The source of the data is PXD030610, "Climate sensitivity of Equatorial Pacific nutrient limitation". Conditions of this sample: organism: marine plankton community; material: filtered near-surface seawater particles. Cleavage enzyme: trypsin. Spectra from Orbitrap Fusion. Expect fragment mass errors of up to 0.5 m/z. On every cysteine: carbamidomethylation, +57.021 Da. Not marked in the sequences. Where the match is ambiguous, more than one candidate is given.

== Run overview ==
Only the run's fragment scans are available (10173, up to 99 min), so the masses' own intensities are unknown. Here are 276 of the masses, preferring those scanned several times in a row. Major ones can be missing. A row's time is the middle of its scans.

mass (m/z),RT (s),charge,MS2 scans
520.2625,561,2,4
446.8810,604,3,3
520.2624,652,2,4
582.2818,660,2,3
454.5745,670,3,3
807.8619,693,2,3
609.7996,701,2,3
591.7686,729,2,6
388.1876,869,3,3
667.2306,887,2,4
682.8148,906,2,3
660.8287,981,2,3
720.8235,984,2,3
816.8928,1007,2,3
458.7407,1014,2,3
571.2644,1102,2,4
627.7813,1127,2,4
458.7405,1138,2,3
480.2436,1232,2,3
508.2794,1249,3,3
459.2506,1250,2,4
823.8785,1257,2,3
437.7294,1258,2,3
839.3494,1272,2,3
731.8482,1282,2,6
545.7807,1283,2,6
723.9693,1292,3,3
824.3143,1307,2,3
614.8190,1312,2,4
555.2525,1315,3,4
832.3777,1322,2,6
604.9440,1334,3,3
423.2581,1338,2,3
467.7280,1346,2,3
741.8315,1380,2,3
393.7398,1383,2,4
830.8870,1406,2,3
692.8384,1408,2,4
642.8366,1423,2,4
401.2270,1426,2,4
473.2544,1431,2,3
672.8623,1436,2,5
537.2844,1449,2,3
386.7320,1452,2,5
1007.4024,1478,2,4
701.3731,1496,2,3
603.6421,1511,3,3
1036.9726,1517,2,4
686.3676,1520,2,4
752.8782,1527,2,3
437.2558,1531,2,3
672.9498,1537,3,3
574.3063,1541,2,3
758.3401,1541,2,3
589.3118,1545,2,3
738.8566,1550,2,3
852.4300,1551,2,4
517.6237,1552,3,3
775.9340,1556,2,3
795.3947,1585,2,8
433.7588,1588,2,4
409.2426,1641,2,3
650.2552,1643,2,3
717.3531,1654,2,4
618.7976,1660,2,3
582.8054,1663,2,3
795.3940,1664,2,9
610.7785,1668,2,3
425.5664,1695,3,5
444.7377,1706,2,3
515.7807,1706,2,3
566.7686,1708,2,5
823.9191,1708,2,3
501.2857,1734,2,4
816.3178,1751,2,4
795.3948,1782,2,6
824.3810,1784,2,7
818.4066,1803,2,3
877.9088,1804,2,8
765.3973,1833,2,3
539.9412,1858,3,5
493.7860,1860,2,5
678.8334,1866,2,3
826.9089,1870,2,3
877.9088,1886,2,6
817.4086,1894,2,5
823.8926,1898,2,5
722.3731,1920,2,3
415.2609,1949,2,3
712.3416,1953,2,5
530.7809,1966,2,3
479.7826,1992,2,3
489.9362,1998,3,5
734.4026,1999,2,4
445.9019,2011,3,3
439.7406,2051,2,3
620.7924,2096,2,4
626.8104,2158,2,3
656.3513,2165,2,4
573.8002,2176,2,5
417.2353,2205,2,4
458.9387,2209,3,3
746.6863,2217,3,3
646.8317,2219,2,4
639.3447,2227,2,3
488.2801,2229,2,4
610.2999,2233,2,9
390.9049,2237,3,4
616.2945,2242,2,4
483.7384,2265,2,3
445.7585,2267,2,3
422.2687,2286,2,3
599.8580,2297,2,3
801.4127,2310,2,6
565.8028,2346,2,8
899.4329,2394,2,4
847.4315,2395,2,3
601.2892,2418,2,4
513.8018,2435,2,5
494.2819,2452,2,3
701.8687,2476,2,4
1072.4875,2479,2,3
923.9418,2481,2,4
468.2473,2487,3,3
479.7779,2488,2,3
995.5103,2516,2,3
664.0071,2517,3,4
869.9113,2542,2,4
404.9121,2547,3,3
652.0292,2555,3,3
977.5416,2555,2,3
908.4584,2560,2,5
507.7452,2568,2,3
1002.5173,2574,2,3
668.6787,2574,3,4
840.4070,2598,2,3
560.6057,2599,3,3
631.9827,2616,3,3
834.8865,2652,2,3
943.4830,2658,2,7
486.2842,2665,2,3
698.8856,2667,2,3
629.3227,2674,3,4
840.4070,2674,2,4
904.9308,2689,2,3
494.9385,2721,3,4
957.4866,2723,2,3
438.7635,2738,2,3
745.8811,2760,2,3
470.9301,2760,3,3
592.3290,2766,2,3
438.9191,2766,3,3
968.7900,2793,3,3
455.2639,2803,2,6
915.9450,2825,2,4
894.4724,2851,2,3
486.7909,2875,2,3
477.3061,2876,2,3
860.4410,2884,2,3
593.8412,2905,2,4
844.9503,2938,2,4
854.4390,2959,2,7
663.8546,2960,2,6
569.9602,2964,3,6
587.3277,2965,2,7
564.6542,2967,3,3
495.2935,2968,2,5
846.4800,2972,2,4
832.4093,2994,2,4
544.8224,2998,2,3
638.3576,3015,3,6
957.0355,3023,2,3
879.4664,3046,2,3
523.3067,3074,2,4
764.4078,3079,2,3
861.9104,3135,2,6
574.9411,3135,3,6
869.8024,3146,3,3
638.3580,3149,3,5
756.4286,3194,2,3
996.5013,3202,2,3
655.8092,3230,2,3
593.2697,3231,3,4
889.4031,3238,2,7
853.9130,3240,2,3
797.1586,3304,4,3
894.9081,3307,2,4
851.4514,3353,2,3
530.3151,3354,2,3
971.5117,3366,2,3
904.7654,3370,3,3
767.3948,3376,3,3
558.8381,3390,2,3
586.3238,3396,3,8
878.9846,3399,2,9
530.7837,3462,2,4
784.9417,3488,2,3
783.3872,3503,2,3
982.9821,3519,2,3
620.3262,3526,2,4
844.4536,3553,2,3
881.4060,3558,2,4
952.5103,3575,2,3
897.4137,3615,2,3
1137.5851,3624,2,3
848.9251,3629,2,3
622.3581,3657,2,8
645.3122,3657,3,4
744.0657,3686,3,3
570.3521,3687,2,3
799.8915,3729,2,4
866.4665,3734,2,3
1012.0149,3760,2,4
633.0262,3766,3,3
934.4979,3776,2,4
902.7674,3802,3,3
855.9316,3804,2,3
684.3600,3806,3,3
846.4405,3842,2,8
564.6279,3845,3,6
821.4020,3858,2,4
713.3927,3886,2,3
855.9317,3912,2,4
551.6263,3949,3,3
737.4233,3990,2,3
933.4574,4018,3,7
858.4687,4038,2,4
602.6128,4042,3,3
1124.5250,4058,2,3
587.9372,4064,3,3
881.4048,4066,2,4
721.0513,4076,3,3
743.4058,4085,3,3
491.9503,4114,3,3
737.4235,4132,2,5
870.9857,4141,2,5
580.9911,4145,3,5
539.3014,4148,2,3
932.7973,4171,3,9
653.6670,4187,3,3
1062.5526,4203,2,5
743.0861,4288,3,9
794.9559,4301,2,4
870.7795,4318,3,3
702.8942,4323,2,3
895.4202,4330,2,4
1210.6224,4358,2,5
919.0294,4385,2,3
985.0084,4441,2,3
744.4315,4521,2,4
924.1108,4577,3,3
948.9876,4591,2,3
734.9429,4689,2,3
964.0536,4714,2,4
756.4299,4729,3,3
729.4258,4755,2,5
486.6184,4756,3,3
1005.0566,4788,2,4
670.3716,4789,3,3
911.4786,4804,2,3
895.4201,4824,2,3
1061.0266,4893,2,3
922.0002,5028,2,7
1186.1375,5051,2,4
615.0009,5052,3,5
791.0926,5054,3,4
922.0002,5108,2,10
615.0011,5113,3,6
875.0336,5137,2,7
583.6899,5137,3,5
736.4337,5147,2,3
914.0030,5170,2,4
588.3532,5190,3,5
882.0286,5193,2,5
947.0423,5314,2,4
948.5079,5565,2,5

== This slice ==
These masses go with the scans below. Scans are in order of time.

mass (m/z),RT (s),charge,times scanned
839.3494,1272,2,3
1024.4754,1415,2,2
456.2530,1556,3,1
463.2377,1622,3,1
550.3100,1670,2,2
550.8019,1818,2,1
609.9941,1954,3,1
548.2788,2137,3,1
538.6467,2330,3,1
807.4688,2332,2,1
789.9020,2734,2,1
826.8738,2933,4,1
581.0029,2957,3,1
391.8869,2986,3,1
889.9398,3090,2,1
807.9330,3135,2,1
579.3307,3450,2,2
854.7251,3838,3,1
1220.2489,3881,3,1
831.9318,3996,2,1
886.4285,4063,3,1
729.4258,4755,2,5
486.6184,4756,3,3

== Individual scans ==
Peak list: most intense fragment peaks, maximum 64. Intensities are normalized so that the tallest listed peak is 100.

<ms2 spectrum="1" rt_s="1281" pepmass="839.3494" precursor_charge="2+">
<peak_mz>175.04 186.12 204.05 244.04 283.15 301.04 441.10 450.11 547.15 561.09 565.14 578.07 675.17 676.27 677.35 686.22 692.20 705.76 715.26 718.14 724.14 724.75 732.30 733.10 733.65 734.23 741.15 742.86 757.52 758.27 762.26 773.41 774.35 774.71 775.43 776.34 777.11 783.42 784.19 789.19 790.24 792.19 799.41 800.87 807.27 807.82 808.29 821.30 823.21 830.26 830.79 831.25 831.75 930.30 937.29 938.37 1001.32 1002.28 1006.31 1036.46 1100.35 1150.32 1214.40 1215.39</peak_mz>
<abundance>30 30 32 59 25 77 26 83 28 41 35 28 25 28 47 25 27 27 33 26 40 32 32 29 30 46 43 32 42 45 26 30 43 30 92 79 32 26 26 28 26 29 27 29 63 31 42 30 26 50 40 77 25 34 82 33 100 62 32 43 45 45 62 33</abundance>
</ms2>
Peak labels:
175.04	y1
450.11	y4
565.14	y5
783.42	y7
1001.32	y9
1100.35	y10
1214.40	y11
244.04	b2
301.04	b3
578.07	b5
677.35	b6
547.15	y5-H2O
283.15	b3-H2O
561.09	b5-NH3
830.26	prec-H2O^2
1002.28	y9 isotope
1215.39	y11 isotope
Best candidate: DQGYNVSMM[Oxidation]ADSTSR (90%) / DQGYNVSM[Oxidation]MADSTSR (10%)
Same sequence; the site is what is uncertain.

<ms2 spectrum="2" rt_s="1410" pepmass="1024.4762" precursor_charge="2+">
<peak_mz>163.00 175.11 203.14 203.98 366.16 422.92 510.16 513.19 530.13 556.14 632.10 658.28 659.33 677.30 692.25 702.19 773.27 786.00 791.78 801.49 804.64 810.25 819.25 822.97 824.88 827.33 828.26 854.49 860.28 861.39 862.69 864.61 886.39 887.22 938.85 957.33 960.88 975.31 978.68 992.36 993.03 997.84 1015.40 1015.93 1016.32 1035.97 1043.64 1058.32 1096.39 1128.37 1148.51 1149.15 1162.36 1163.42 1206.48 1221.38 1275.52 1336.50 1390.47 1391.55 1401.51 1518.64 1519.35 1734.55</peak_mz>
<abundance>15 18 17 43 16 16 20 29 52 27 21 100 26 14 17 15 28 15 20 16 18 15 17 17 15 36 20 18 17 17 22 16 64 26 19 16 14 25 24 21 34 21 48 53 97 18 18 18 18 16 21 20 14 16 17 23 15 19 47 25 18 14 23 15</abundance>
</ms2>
Peak labels:
175.11	y1
530.13	y4
658.28	y6
773.27	y7
886.39	y8
1058.32	y10
1221.38	y11
1336.50	y12
1734.55	y16
960.88	y18^2
513.19	b5
827.33	b8
1162.36	b11
1275.52	b12
1390.47	b13
1518.64	b15
810.25	b8-NH3
1015.40	prec-H2O^2
1016.32	prec-NH3^2
659.33	y6 isotope
828.26	b8 isotope
887.22	y8 isotope
1391.55	b13 isotope
Best candidate: KGQAQAQDYGDIDGAPEER (99%)

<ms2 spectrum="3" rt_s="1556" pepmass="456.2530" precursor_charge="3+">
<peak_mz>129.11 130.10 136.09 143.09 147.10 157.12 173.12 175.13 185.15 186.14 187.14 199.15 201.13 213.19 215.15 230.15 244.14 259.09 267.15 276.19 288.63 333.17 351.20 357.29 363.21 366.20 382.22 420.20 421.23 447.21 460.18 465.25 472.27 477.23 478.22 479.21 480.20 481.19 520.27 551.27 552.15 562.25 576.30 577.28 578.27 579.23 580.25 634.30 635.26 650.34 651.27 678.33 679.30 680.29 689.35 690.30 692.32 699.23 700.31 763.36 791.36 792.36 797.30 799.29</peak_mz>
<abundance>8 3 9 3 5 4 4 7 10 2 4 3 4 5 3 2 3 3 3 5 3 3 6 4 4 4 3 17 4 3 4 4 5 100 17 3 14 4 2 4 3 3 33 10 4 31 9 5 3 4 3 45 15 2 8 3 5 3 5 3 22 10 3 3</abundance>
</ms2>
Peak labels:
175.13	y1
276.19	y2
363.21	y3
420.20	y4
477.23	y5
576.30	y6
689.35	y7
351.20	b4
480.20	b5
579.23	b6
678.33	b7
791.36	b8
157.12	y1-H2O
259.09	y2-NH3
460.18	y5-NH3
333.17	b4-H2O
421.23	y4 isotope
478.22	y5 isotope
481.19	b5 isotope
580.25	b6 isotope
679.30	b7 isotope
690.30	y7 isotope
792.36	b8 isotope
Best candidate: GGVHEVVLVGGSTR (99%)

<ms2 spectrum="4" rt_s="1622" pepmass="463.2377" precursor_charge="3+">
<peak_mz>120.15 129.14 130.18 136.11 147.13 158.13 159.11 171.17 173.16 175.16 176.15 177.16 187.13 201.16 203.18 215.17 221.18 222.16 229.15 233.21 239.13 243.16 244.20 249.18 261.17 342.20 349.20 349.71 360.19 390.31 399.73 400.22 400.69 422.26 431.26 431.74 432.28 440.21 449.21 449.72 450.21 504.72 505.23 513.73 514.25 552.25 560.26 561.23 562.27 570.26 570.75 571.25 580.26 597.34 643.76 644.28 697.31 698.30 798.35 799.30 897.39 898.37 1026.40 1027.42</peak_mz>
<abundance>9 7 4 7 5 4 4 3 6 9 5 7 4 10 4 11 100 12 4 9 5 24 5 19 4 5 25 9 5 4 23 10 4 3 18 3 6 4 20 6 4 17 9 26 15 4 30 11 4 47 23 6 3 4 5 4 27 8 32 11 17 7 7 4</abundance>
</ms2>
Peak labels:
175.16	y1
360.19	y3
431.26	y4
560.26	y5
697.31	y6
349.20	y6^2
233.21	y6^3
798.35	y7
399.73	y7^2
897.39	y8
449.21	y8^2
1026.40	y9
513.73	y9^2
570.26	y10^2
643.76	y11^2
249.18	b2
158.13	y1-NH3
229.15	y2-NH3
342.20	y3-H2O
440.21	y8-H2O^2
504.72	y9-H2O^2
221.18	a2
120.15	imm F
561.23	y5 isotope
698.30	y6 isotope
799.30	y7 isotope
898.37	y8 isotope
1027.42	y9 isotope
Best candidate: TFIEVTHEANAR (99%)

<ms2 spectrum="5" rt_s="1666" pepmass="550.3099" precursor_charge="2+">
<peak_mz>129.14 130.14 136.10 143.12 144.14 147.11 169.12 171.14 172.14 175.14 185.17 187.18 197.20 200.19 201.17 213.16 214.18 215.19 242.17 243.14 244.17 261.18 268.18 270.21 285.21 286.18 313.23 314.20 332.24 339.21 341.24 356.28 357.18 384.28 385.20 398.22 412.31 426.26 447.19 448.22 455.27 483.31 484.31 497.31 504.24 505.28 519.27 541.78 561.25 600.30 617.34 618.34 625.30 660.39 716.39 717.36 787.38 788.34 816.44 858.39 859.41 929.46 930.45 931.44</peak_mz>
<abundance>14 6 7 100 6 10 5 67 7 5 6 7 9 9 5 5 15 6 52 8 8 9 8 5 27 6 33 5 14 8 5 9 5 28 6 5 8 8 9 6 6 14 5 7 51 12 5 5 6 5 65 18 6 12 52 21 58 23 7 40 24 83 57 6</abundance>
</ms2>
Peak labels:
147.11	y1
261.18	y2
332.24	y3
447.19	y4
504.24	y5
617.34	y6
716.39	y7
787.38	y8
858.39	y9
929.46	y10
171.14	b2
242.17	b3
313.23	b4
384.28	b5
483.31	b6
129.14	y1-H2O
600.30	y6-NH3
143.12	a2
214.18	a3
285.21	a4
356.28	a5
455.27	a6
385.20	b5 isotope
484.31	b6 isotope
505.28	y5 isotope
618.34	y6 isotope
717.36	y7 isotope
788.34	y8 isotope
859.41	y9 isotope
930.45	y10 isotope
Best candidate: AVAAAVLGDANK (99%)

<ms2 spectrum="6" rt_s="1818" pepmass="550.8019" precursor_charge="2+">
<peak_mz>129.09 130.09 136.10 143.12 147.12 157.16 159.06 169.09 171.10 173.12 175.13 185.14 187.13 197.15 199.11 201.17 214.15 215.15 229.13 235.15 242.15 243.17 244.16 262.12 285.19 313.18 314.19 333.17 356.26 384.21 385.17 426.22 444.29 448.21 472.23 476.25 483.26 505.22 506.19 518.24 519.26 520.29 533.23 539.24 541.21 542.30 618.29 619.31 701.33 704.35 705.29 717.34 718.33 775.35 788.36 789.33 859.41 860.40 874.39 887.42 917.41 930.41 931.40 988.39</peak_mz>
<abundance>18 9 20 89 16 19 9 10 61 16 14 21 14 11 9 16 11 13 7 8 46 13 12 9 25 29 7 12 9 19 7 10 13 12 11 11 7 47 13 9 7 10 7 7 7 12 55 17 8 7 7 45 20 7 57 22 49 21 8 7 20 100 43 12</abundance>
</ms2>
Relative to scan 5, this peptide measures about 0.98 Da heavier. The peaks in common include that scan's b2, b3, b4, b5, b6 and y1.
Peak labels:
147.12	y1
262.12	y2
333.17	y3
448.21	y4
505.22	y5
618.29	y6
717.34	y7
788.36	y8
859.41	y9
930.41	y10
171.10	b2
242.15	b3
313.18	b4
384.21	b5
483.26	b6
129.09	y1-H2O
143.12	a2
214.15	a3
285.19	a4
356.26	a5
506.19	y5 isotope
619.31	y6 isotope
718.33	y7 isotope
789.33	y8 isotope
860.40	y9 isotope
931.40	y10 isotope
Best candidate: AVAAAVLGDAN[Deamidated]K (98%)

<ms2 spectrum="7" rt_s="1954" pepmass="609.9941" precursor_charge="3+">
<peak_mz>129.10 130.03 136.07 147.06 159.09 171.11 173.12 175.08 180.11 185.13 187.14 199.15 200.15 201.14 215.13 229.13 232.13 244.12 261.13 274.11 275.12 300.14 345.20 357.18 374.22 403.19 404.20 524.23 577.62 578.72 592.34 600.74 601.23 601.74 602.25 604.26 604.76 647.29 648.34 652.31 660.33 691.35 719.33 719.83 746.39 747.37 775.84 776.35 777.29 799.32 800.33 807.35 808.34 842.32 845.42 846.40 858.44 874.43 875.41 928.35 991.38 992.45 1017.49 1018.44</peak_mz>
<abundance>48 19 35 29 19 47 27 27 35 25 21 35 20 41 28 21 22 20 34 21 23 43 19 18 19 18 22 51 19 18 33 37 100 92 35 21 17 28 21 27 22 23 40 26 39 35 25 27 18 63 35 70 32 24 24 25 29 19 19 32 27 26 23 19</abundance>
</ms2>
Peak labels: none
Best candidate: unassigned

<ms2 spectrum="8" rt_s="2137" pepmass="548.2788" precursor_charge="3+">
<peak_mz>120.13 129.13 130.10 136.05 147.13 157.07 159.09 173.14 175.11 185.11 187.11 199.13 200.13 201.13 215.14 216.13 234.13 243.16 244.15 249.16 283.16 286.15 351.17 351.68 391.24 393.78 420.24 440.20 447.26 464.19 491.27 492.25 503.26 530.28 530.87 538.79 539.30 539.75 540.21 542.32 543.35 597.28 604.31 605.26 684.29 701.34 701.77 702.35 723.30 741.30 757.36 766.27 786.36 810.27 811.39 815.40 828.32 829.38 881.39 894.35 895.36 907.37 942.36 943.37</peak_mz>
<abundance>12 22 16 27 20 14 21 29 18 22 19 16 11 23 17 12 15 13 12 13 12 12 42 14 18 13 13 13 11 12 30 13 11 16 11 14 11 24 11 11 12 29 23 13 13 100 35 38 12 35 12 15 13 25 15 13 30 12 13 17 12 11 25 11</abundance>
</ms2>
Peak labels:
147.13	y1
234.13	y2
420.24	y3
491.27	y4
604.31	y5
701.34	y6
351.17	y6^2
815.40	y7
757.36	y14^2
286.15	b2
597.28	b5
684.29	b6
741.30	b7
828.32	b8
942.36	b9
464.19	b4-H2O
723.30	b7-H2O
542.32	prec-H2O^3
159.09	imm W
492.25	y4 isotope
829.38	b8 isotope
943.37	b9 isotope
Best candidate: ERPVDSGSNPLAWSK (99%)

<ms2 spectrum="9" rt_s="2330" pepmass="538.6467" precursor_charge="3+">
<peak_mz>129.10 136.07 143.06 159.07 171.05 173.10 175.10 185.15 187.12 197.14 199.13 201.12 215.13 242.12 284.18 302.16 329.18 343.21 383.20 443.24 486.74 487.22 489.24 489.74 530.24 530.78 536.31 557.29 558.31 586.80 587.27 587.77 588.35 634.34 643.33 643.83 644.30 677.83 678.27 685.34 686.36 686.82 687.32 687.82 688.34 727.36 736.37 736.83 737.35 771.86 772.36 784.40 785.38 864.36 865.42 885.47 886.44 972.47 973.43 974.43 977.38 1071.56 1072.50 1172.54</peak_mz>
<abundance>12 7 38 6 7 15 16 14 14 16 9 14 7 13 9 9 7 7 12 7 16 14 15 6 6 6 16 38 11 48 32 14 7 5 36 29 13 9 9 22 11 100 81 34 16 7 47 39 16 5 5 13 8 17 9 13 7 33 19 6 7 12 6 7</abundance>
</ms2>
Peak labels:
175.10	y1
557.29	y5
685.34	y6
343.21	y6^2
784.40	y7
885.47	y8
972.47	y9
486.74	y9^2
1071.56	y10
536.31	y10^2
1172.54	y11
586.80	y11^2
643.33	y12^2
686.82	y13^2
736.37	y14^2
771.86	y15^2
143.06	b2
242.12	b3
677.83	y13-H2O^2
727.36	y14-H2O^2
558.31	y5 isotope
686.36	y6 isotope
785.38	y7 isotope
886.44	y8 isotope
973.43	y9 isotope
1072.50	y10 isotope
Best candidate: AAVSLTVSTVKPLGDR (99%)

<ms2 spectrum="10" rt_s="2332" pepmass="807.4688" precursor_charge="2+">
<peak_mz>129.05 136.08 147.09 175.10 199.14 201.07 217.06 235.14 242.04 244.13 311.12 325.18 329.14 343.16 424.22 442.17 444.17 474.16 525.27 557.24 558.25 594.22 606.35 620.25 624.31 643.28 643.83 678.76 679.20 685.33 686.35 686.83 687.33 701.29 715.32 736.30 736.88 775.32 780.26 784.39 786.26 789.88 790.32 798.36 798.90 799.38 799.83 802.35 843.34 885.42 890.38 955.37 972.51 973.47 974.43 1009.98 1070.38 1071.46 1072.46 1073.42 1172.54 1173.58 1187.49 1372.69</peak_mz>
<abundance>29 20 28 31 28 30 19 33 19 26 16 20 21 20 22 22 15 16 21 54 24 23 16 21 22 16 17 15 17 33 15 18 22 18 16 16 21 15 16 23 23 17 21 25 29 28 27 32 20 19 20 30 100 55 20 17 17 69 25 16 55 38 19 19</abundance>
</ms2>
Same neutral mass as scan 9, at another charge and at about the same time. The peaks in common include scan 9's y7, y8, y9, y10, y11, y12^2, y13^2 and y14^2.
Peak labels:
175.10	y1
557.24	y5
685.33	y6
784.39	y7
885.42	y8
972.51	y9
1071.46	y10
1172.54	y11
643.28	y12^2
1372.69	y13
686.83	y13^2
736.30	y14^2
242.04	b3
329.14	b4
442.17	b5
311.12	b4-H2O
424.22	b5-H2O
525.27	b6-H2O
624.31	b7-H2O
798.36	prec-H2O^2
558.25	y5 isotope
686.35	y6 isotope
973.47	y9 isotope
1072.46	y10 isotope
1173.58	y11 isotope
Best candidate: AAVSLTVSTVKPLGDR (99%)

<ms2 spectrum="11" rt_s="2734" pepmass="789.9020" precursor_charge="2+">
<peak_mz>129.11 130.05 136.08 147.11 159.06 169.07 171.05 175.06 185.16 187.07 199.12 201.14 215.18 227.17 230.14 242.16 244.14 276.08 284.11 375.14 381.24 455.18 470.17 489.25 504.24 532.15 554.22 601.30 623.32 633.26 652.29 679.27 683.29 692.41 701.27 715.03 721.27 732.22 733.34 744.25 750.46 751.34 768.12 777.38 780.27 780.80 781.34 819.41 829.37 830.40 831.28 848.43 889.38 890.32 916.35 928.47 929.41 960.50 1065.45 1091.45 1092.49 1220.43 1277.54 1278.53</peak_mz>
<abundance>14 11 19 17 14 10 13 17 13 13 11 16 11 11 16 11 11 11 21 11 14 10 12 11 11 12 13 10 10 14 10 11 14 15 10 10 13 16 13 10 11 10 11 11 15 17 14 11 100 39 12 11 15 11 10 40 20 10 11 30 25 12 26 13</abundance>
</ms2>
Peak labels: none
Best candidate: unidentified

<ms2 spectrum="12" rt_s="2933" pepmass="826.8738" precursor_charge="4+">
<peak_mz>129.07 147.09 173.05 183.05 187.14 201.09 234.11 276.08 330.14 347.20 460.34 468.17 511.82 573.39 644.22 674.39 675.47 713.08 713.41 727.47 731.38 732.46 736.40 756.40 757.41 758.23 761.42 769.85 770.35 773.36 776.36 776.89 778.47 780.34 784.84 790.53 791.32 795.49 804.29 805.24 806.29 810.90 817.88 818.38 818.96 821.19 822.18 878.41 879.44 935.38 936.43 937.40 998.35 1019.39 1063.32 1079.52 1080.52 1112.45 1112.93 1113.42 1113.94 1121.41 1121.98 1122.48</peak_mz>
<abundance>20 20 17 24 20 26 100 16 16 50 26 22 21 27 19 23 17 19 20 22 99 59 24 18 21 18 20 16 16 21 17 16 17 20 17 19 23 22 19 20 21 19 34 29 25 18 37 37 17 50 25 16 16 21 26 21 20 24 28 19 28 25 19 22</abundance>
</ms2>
Peak labels:
147.09	y1
234.11	y2
347.20	y3
460.34	y4
573.39	y5
674.39	y6
731.38	y7
878.41	y8
935.38	y9
511.82	y10^2
1079.52	y11
776.36	y17^2
1019.39	y21^2
1121.41	y23^2
201.09	b2
822.18	b7
1063.32	b9
129.07	y1-H2O
713.41	y7-H2O
183.05	b2-H2O
173.05	a2
330.14	b3 or y3-NH3
468.17	y9^2 or b8^2
732.46	y7 isotope
879.44	y8 isotope
936.43	y9 isotope
Best candidate: EAEGCDCLQGFTM[Oxidation]THSLGGGTGSGM[Oxidation]GTLLISK (98%)

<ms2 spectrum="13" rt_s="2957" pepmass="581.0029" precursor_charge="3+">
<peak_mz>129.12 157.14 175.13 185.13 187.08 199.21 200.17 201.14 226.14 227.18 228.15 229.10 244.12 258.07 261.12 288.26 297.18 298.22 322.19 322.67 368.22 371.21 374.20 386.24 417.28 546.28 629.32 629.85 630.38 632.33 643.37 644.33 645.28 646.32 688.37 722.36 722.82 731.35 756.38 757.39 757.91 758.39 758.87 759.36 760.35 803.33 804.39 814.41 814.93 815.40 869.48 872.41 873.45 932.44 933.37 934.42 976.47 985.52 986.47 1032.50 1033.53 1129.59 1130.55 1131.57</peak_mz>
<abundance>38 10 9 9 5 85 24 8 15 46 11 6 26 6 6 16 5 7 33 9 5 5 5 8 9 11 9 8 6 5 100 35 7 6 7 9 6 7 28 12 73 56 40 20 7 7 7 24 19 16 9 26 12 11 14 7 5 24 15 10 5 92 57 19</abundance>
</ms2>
Peak labels: none
Best candidate: not identified

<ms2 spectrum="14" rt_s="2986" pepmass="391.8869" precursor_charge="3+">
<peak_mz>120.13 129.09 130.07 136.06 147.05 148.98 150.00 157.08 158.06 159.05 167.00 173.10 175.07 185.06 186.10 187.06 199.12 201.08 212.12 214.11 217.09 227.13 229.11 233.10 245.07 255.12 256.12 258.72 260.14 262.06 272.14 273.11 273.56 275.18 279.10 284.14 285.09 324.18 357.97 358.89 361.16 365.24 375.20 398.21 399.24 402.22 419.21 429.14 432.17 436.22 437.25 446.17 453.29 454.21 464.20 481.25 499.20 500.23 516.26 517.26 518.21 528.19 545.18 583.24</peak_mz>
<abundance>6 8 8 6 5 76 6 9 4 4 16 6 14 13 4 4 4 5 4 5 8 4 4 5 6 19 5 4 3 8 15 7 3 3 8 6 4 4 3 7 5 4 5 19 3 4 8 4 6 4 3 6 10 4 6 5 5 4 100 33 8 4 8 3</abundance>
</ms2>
Peak labels:
175.07	y1
272.14	y2
419.21	y3
516.26	y4
185.06	b2
284.14	b3
398.21	b4
545.18	b5
255.12	y2-NH3
167.00	b2-H2O
157.08	a2 or y1-H2O
120.13	imm F
399.24	b4 isotope
517.26	y4 isotope
Best candidate: LAVNM[Oxidation]IPFPR (99%)

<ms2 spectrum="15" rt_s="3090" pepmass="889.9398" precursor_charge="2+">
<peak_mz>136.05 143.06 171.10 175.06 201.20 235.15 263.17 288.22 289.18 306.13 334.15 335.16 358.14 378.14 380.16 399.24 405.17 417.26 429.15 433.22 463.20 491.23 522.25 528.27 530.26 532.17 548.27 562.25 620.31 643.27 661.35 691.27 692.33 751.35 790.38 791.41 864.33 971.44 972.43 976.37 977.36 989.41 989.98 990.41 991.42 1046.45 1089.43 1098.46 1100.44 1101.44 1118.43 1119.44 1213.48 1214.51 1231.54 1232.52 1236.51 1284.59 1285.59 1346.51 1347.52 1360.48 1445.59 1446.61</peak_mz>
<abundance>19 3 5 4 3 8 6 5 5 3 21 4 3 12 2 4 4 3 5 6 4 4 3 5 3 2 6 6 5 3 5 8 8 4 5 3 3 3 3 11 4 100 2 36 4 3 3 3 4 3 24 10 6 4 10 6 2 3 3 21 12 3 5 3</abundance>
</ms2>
Peak labels:
175.06	y1
417.26	y3
532.17	y4
692.33	y5
989.41	y8
1118.43	y9
1231.54	y10
1346.51	y11
1445.59	y12
171.10	b2
334.15	b3
433.22	b4
548.27	b5
661.35	b6
790.38	b7
399.24	y3-H2O
971.44	y8-H2O
1100.44	y9-H2O
1213.48	y10-H2O
530.26	b5-H2O
643.27	b6-H2O
143.06	a2
306.13	a3
405.17	a4
136.05	imm Y
1119.44	y9 isotope
1232.52	y10 isotope
1347.52	y11 isotope
1446.61	y12 isotope
Best candidate: AVYVDLEPTVCDE[Methyl]VR (75%) / AVYVDLEPTVCDEVR[Methyl] (5%)
Same sequence; the site is what is uncertain.

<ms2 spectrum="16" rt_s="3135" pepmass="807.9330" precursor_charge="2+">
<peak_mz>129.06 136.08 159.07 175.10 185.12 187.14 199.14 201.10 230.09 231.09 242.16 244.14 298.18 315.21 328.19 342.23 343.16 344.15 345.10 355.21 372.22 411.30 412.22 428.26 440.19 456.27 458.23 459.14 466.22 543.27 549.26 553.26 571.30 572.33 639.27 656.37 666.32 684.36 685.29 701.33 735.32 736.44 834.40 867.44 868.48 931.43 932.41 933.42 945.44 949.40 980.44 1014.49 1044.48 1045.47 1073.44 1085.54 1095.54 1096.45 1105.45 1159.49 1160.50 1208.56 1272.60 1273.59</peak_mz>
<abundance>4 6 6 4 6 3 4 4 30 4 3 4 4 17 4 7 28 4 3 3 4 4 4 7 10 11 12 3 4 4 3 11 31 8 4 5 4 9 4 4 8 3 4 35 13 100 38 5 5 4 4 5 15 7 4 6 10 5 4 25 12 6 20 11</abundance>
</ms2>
Peak labels:
175.10	y1
549.26	y5
735.32	y7
834.40	y8
931.43	y9
466.22	y9^2
1044.48	y10
1159.49	y11
1272.60	y12
159.07	b2
230.09	b3
343.16	b4
456.27	b5
571.30	b6
684.36	b7
328.19	y3-NH3
553.26	b6-H2O
666.32	b7-H2O
315.21	a4
428.26	a5
543.27	a6
656.37	a7
1095.54	a12
572.33	b6 isotope
685.29	b7 isotope
736.44	y7 isotope
932.41	y9 isotope
1045.47	y10 isotope
1160.50	y11 isotope
1273.59	y12 isotope
Best candidate: TGAIIDIPVGQ[Deamidated]GM[Oxidation]LGR (95%)

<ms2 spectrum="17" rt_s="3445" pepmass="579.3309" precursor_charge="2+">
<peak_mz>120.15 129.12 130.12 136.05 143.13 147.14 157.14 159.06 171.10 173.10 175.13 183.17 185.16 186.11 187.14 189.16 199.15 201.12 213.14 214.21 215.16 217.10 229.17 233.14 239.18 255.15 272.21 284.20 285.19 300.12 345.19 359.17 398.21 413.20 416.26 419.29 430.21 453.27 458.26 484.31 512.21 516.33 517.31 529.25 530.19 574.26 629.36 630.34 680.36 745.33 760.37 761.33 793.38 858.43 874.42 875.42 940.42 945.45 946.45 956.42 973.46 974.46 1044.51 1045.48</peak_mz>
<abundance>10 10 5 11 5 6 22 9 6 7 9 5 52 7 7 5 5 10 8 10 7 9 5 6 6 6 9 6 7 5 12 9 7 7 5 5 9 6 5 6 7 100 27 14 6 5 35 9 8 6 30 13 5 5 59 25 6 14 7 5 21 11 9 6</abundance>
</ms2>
Compared with scan 14, the neutral mass is about 15.99 Da lighter. Shared peaks include that scan's b2, b3, b4, y1, y2, y3 and y4. Shifted by that mass: that scan's b5 to 529.25.
Peak labels:
175.13	y1
272.21	y2
419.29	y3
516.33	y4
629.36	y5
760.37	y6
874.42	y7
973.46	y8
1044.51	y9
185.16	b2
284.20	b3
398.21	b4
529.25	b5
255.15	y2-NH3
956.42	y8-NH3
512.21	b5-NH3
858.43	a8
157.14	a2 or y1-H2O
120.15	imm F
517.31	y4 isotope
530.19	b5 isotope
630.34	y5 isotope
761.33	y6 isotope
875.42	y7 isotope
974.46	y8 isotope
1045.48	y9 isotope
Best candidate: LAVNMIPFPR (99%)

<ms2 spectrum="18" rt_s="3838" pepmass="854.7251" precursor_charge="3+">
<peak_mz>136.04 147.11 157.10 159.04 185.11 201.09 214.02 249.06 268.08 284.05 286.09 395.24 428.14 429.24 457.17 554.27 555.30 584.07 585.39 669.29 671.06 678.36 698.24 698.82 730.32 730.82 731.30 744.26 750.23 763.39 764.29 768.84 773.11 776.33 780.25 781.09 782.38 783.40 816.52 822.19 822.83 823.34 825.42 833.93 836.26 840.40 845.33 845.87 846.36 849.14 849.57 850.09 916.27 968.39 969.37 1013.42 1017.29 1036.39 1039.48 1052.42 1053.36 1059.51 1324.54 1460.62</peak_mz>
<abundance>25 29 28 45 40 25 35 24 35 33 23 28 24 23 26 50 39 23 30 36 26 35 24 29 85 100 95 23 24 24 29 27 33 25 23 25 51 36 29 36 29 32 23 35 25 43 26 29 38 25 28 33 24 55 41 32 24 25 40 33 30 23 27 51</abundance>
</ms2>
Peak labels:
147.11	y1
554.27	y4
669.29	y5
782.38	y6
968.39	y7
1039.48	y8
185.11	b2
1036.39	b10
157.10	a2
457.17	y3 or b5
764.29	y13^2 or y6-H2O
136.04	imm Y
159.04	imm W
969.37	y7 isotope
Best candidate: AINASDMSM[Oxidation]VPDSSTAWIDPFYK (55%) / AINASDM[Oxidation]SMVPDSSTAWIDPFYK (35%)
Same sequence; the site is what is uncertain.

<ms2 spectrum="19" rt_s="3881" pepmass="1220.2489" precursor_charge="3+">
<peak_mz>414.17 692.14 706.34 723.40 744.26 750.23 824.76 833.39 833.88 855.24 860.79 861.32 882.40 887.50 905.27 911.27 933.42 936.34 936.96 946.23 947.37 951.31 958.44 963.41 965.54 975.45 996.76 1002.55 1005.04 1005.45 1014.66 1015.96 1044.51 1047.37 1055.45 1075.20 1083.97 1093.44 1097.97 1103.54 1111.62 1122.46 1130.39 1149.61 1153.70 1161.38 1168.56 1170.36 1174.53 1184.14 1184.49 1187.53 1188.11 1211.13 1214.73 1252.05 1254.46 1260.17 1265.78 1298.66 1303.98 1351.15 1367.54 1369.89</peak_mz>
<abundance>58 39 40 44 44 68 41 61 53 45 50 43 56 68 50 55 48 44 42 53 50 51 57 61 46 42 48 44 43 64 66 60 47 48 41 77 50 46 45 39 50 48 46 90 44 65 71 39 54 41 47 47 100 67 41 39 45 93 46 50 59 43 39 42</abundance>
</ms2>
Peak labels: none
Best candidate: no confident match

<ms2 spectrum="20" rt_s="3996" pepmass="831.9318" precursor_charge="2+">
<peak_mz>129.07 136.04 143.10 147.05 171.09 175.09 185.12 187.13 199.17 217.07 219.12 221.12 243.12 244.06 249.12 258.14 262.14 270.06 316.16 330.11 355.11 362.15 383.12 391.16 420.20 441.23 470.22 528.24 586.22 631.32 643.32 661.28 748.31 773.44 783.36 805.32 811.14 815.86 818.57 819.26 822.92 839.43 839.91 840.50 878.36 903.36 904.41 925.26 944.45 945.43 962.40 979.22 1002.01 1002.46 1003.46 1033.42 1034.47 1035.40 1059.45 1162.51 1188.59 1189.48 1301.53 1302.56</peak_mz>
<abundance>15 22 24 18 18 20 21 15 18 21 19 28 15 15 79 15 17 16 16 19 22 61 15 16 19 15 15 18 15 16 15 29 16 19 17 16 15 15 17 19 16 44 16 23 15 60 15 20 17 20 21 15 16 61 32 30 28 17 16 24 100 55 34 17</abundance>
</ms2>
Peak labels: none
Best candidate: none found

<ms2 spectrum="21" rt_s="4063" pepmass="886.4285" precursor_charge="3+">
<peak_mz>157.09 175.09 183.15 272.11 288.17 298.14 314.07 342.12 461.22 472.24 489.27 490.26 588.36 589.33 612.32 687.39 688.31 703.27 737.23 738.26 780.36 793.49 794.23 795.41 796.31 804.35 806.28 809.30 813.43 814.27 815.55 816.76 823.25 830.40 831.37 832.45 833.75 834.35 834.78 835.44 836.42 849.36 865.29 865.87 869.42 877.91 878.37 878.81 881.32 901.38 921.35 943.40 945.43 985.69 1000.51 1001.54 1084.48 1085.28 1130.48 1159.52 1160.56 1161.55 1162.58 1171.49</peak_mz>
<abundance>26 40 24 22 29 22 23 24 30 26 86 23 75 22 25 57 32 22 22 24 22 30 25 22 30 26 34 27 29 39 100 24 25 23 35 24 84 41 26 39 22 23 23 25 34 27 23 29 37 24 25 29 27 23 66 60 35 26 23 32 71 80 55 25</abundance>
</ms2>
Peak labels: none
Best candidate: no reliable match

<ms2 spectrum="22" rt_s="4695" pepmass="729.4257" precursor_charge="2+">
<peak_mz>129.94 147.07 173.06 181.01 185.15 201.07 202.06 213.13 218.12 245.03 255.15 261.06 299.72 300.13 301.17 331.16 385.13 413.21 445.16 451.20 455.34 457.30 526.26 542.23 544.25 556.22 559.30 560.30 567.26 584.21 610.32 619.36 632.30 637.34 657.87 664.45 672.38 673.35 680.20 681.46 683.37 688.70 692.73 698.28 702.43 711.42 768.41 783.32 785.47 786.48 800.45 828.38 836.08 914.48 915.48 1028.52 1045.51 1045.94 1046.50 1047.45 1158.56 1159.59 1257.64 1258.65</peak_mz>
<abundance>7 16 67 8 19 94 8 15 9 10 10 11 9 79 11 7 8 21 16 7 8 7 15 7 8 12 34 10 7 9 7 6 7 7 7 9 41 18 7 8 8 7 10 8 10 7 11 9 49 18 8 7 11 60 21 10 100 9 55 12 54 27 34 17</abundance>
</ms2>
Peak labels:
147.07	y1
218.12	y2
331.16	y3
445.16	y4
559.30	y5
672.38	y6
785.47	y7
914.48	y8
1045.51	y9
1158.56	y10
1257.64	y11
201.07	b2
300.13	b3
413.21	b4
544.25	b5
673.35	b6
129.94	y1-NH3
542.23	y5-NH3
1028.52	y9-NH3
526.26	b5-H2O
173.06	a2
768.41	b7-H2O or y7-NH3
560.30	y5 isotope
915.48	y8 isotope
1159.59	y10 isotope
1258.65	y11 isotope
Best candidate: TVVIMELINNIAK (99%)

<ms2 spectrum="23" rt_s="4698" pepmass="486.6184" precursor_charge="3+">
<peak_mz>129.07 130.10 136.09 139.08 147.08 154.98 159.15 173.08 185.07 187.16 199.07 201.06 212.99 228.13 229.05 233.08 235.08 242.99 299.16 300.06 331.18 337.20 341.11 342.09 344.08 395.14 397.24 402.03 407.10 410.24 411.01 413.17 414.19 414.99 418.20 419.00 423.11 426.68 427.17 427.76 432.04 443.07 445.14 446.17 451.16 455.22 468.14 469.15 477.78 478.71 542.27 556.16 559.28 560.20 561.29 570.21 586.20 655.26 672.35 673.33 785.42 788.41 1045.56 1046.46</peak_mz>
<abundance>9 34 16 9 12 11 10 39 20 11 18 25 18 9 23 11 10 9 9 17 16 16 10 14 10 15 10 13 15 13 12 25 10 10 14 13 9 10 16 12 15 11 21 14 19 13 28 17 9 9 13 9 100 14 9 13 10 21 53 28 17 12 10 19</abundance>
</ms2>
Same neutral mass as scan 22, in a different charge state and at about the same time. Shared peaks include that scan's b4, y1, y3, y4, y5, y6, y7 and y9.
Peak labels:
147.08	y1
331.18	y3
445.14	y4
559.28	y5
672.35	y6
785.42	y7
1045.56	y9
201.06	b2
300.06	b3
413.17	b4
129.07	y1-H2O
130.10	y1-NH3
427.17	y4-H2O
542.27	y5-NH3
173.08	a2
337.20	b6^2 or y6^2
560.20	y5 isotope
Best candidate: TVVIMELINNIAK (99%)

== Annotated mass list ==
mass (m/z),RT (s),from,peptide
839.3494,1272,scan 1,DQGYNVSMM[Oxidation]ADSTSR (site uncertain)
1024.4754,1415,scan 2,KGQAQAQDYGDIDGAPEER
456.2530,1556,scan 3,GGVHEVVLVGGSTR
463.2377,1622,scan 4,TFIEVTHEANAR
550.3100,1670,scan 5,AVAAAVLGDANK
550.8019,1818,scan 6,AVAAAVLGDAN[Deamidated]K
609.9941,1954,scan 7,unknown
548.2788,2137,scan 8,ERPVDSGSNPLAWSK
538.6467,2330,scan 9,AAVSLTVSTVKPLGDR
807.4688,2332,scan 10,AAVSLTVSTVKPLGDR
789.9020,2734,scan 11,unknown
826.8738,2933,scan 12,EAEGCDCLQGFTM[Oxidation]THSLGGGTGSGM[Oxidation]GTLLISK
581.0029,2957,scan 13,unknown
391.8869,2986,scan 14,LAVNM[Oxidation]IPFPR
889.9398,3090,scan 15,AVYVDLEPTVCDE[Methyl]VR (site uncertain)
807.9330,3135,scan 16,TGAIIDIPVGQ[Deamidated]GM[Oxidation]LGR
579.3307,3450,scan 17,LAVNMIPFPR
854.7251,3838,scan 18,AINASDMSM[Oxidation]VPDSSTAWIDPFYK (site uncertain)
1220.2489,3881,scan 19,unknown
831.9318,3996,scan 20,unknown
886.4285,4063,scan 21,unknown
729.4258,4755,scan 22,TVVIMELINNIAK
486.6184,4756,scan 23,TVVIMELINNIAK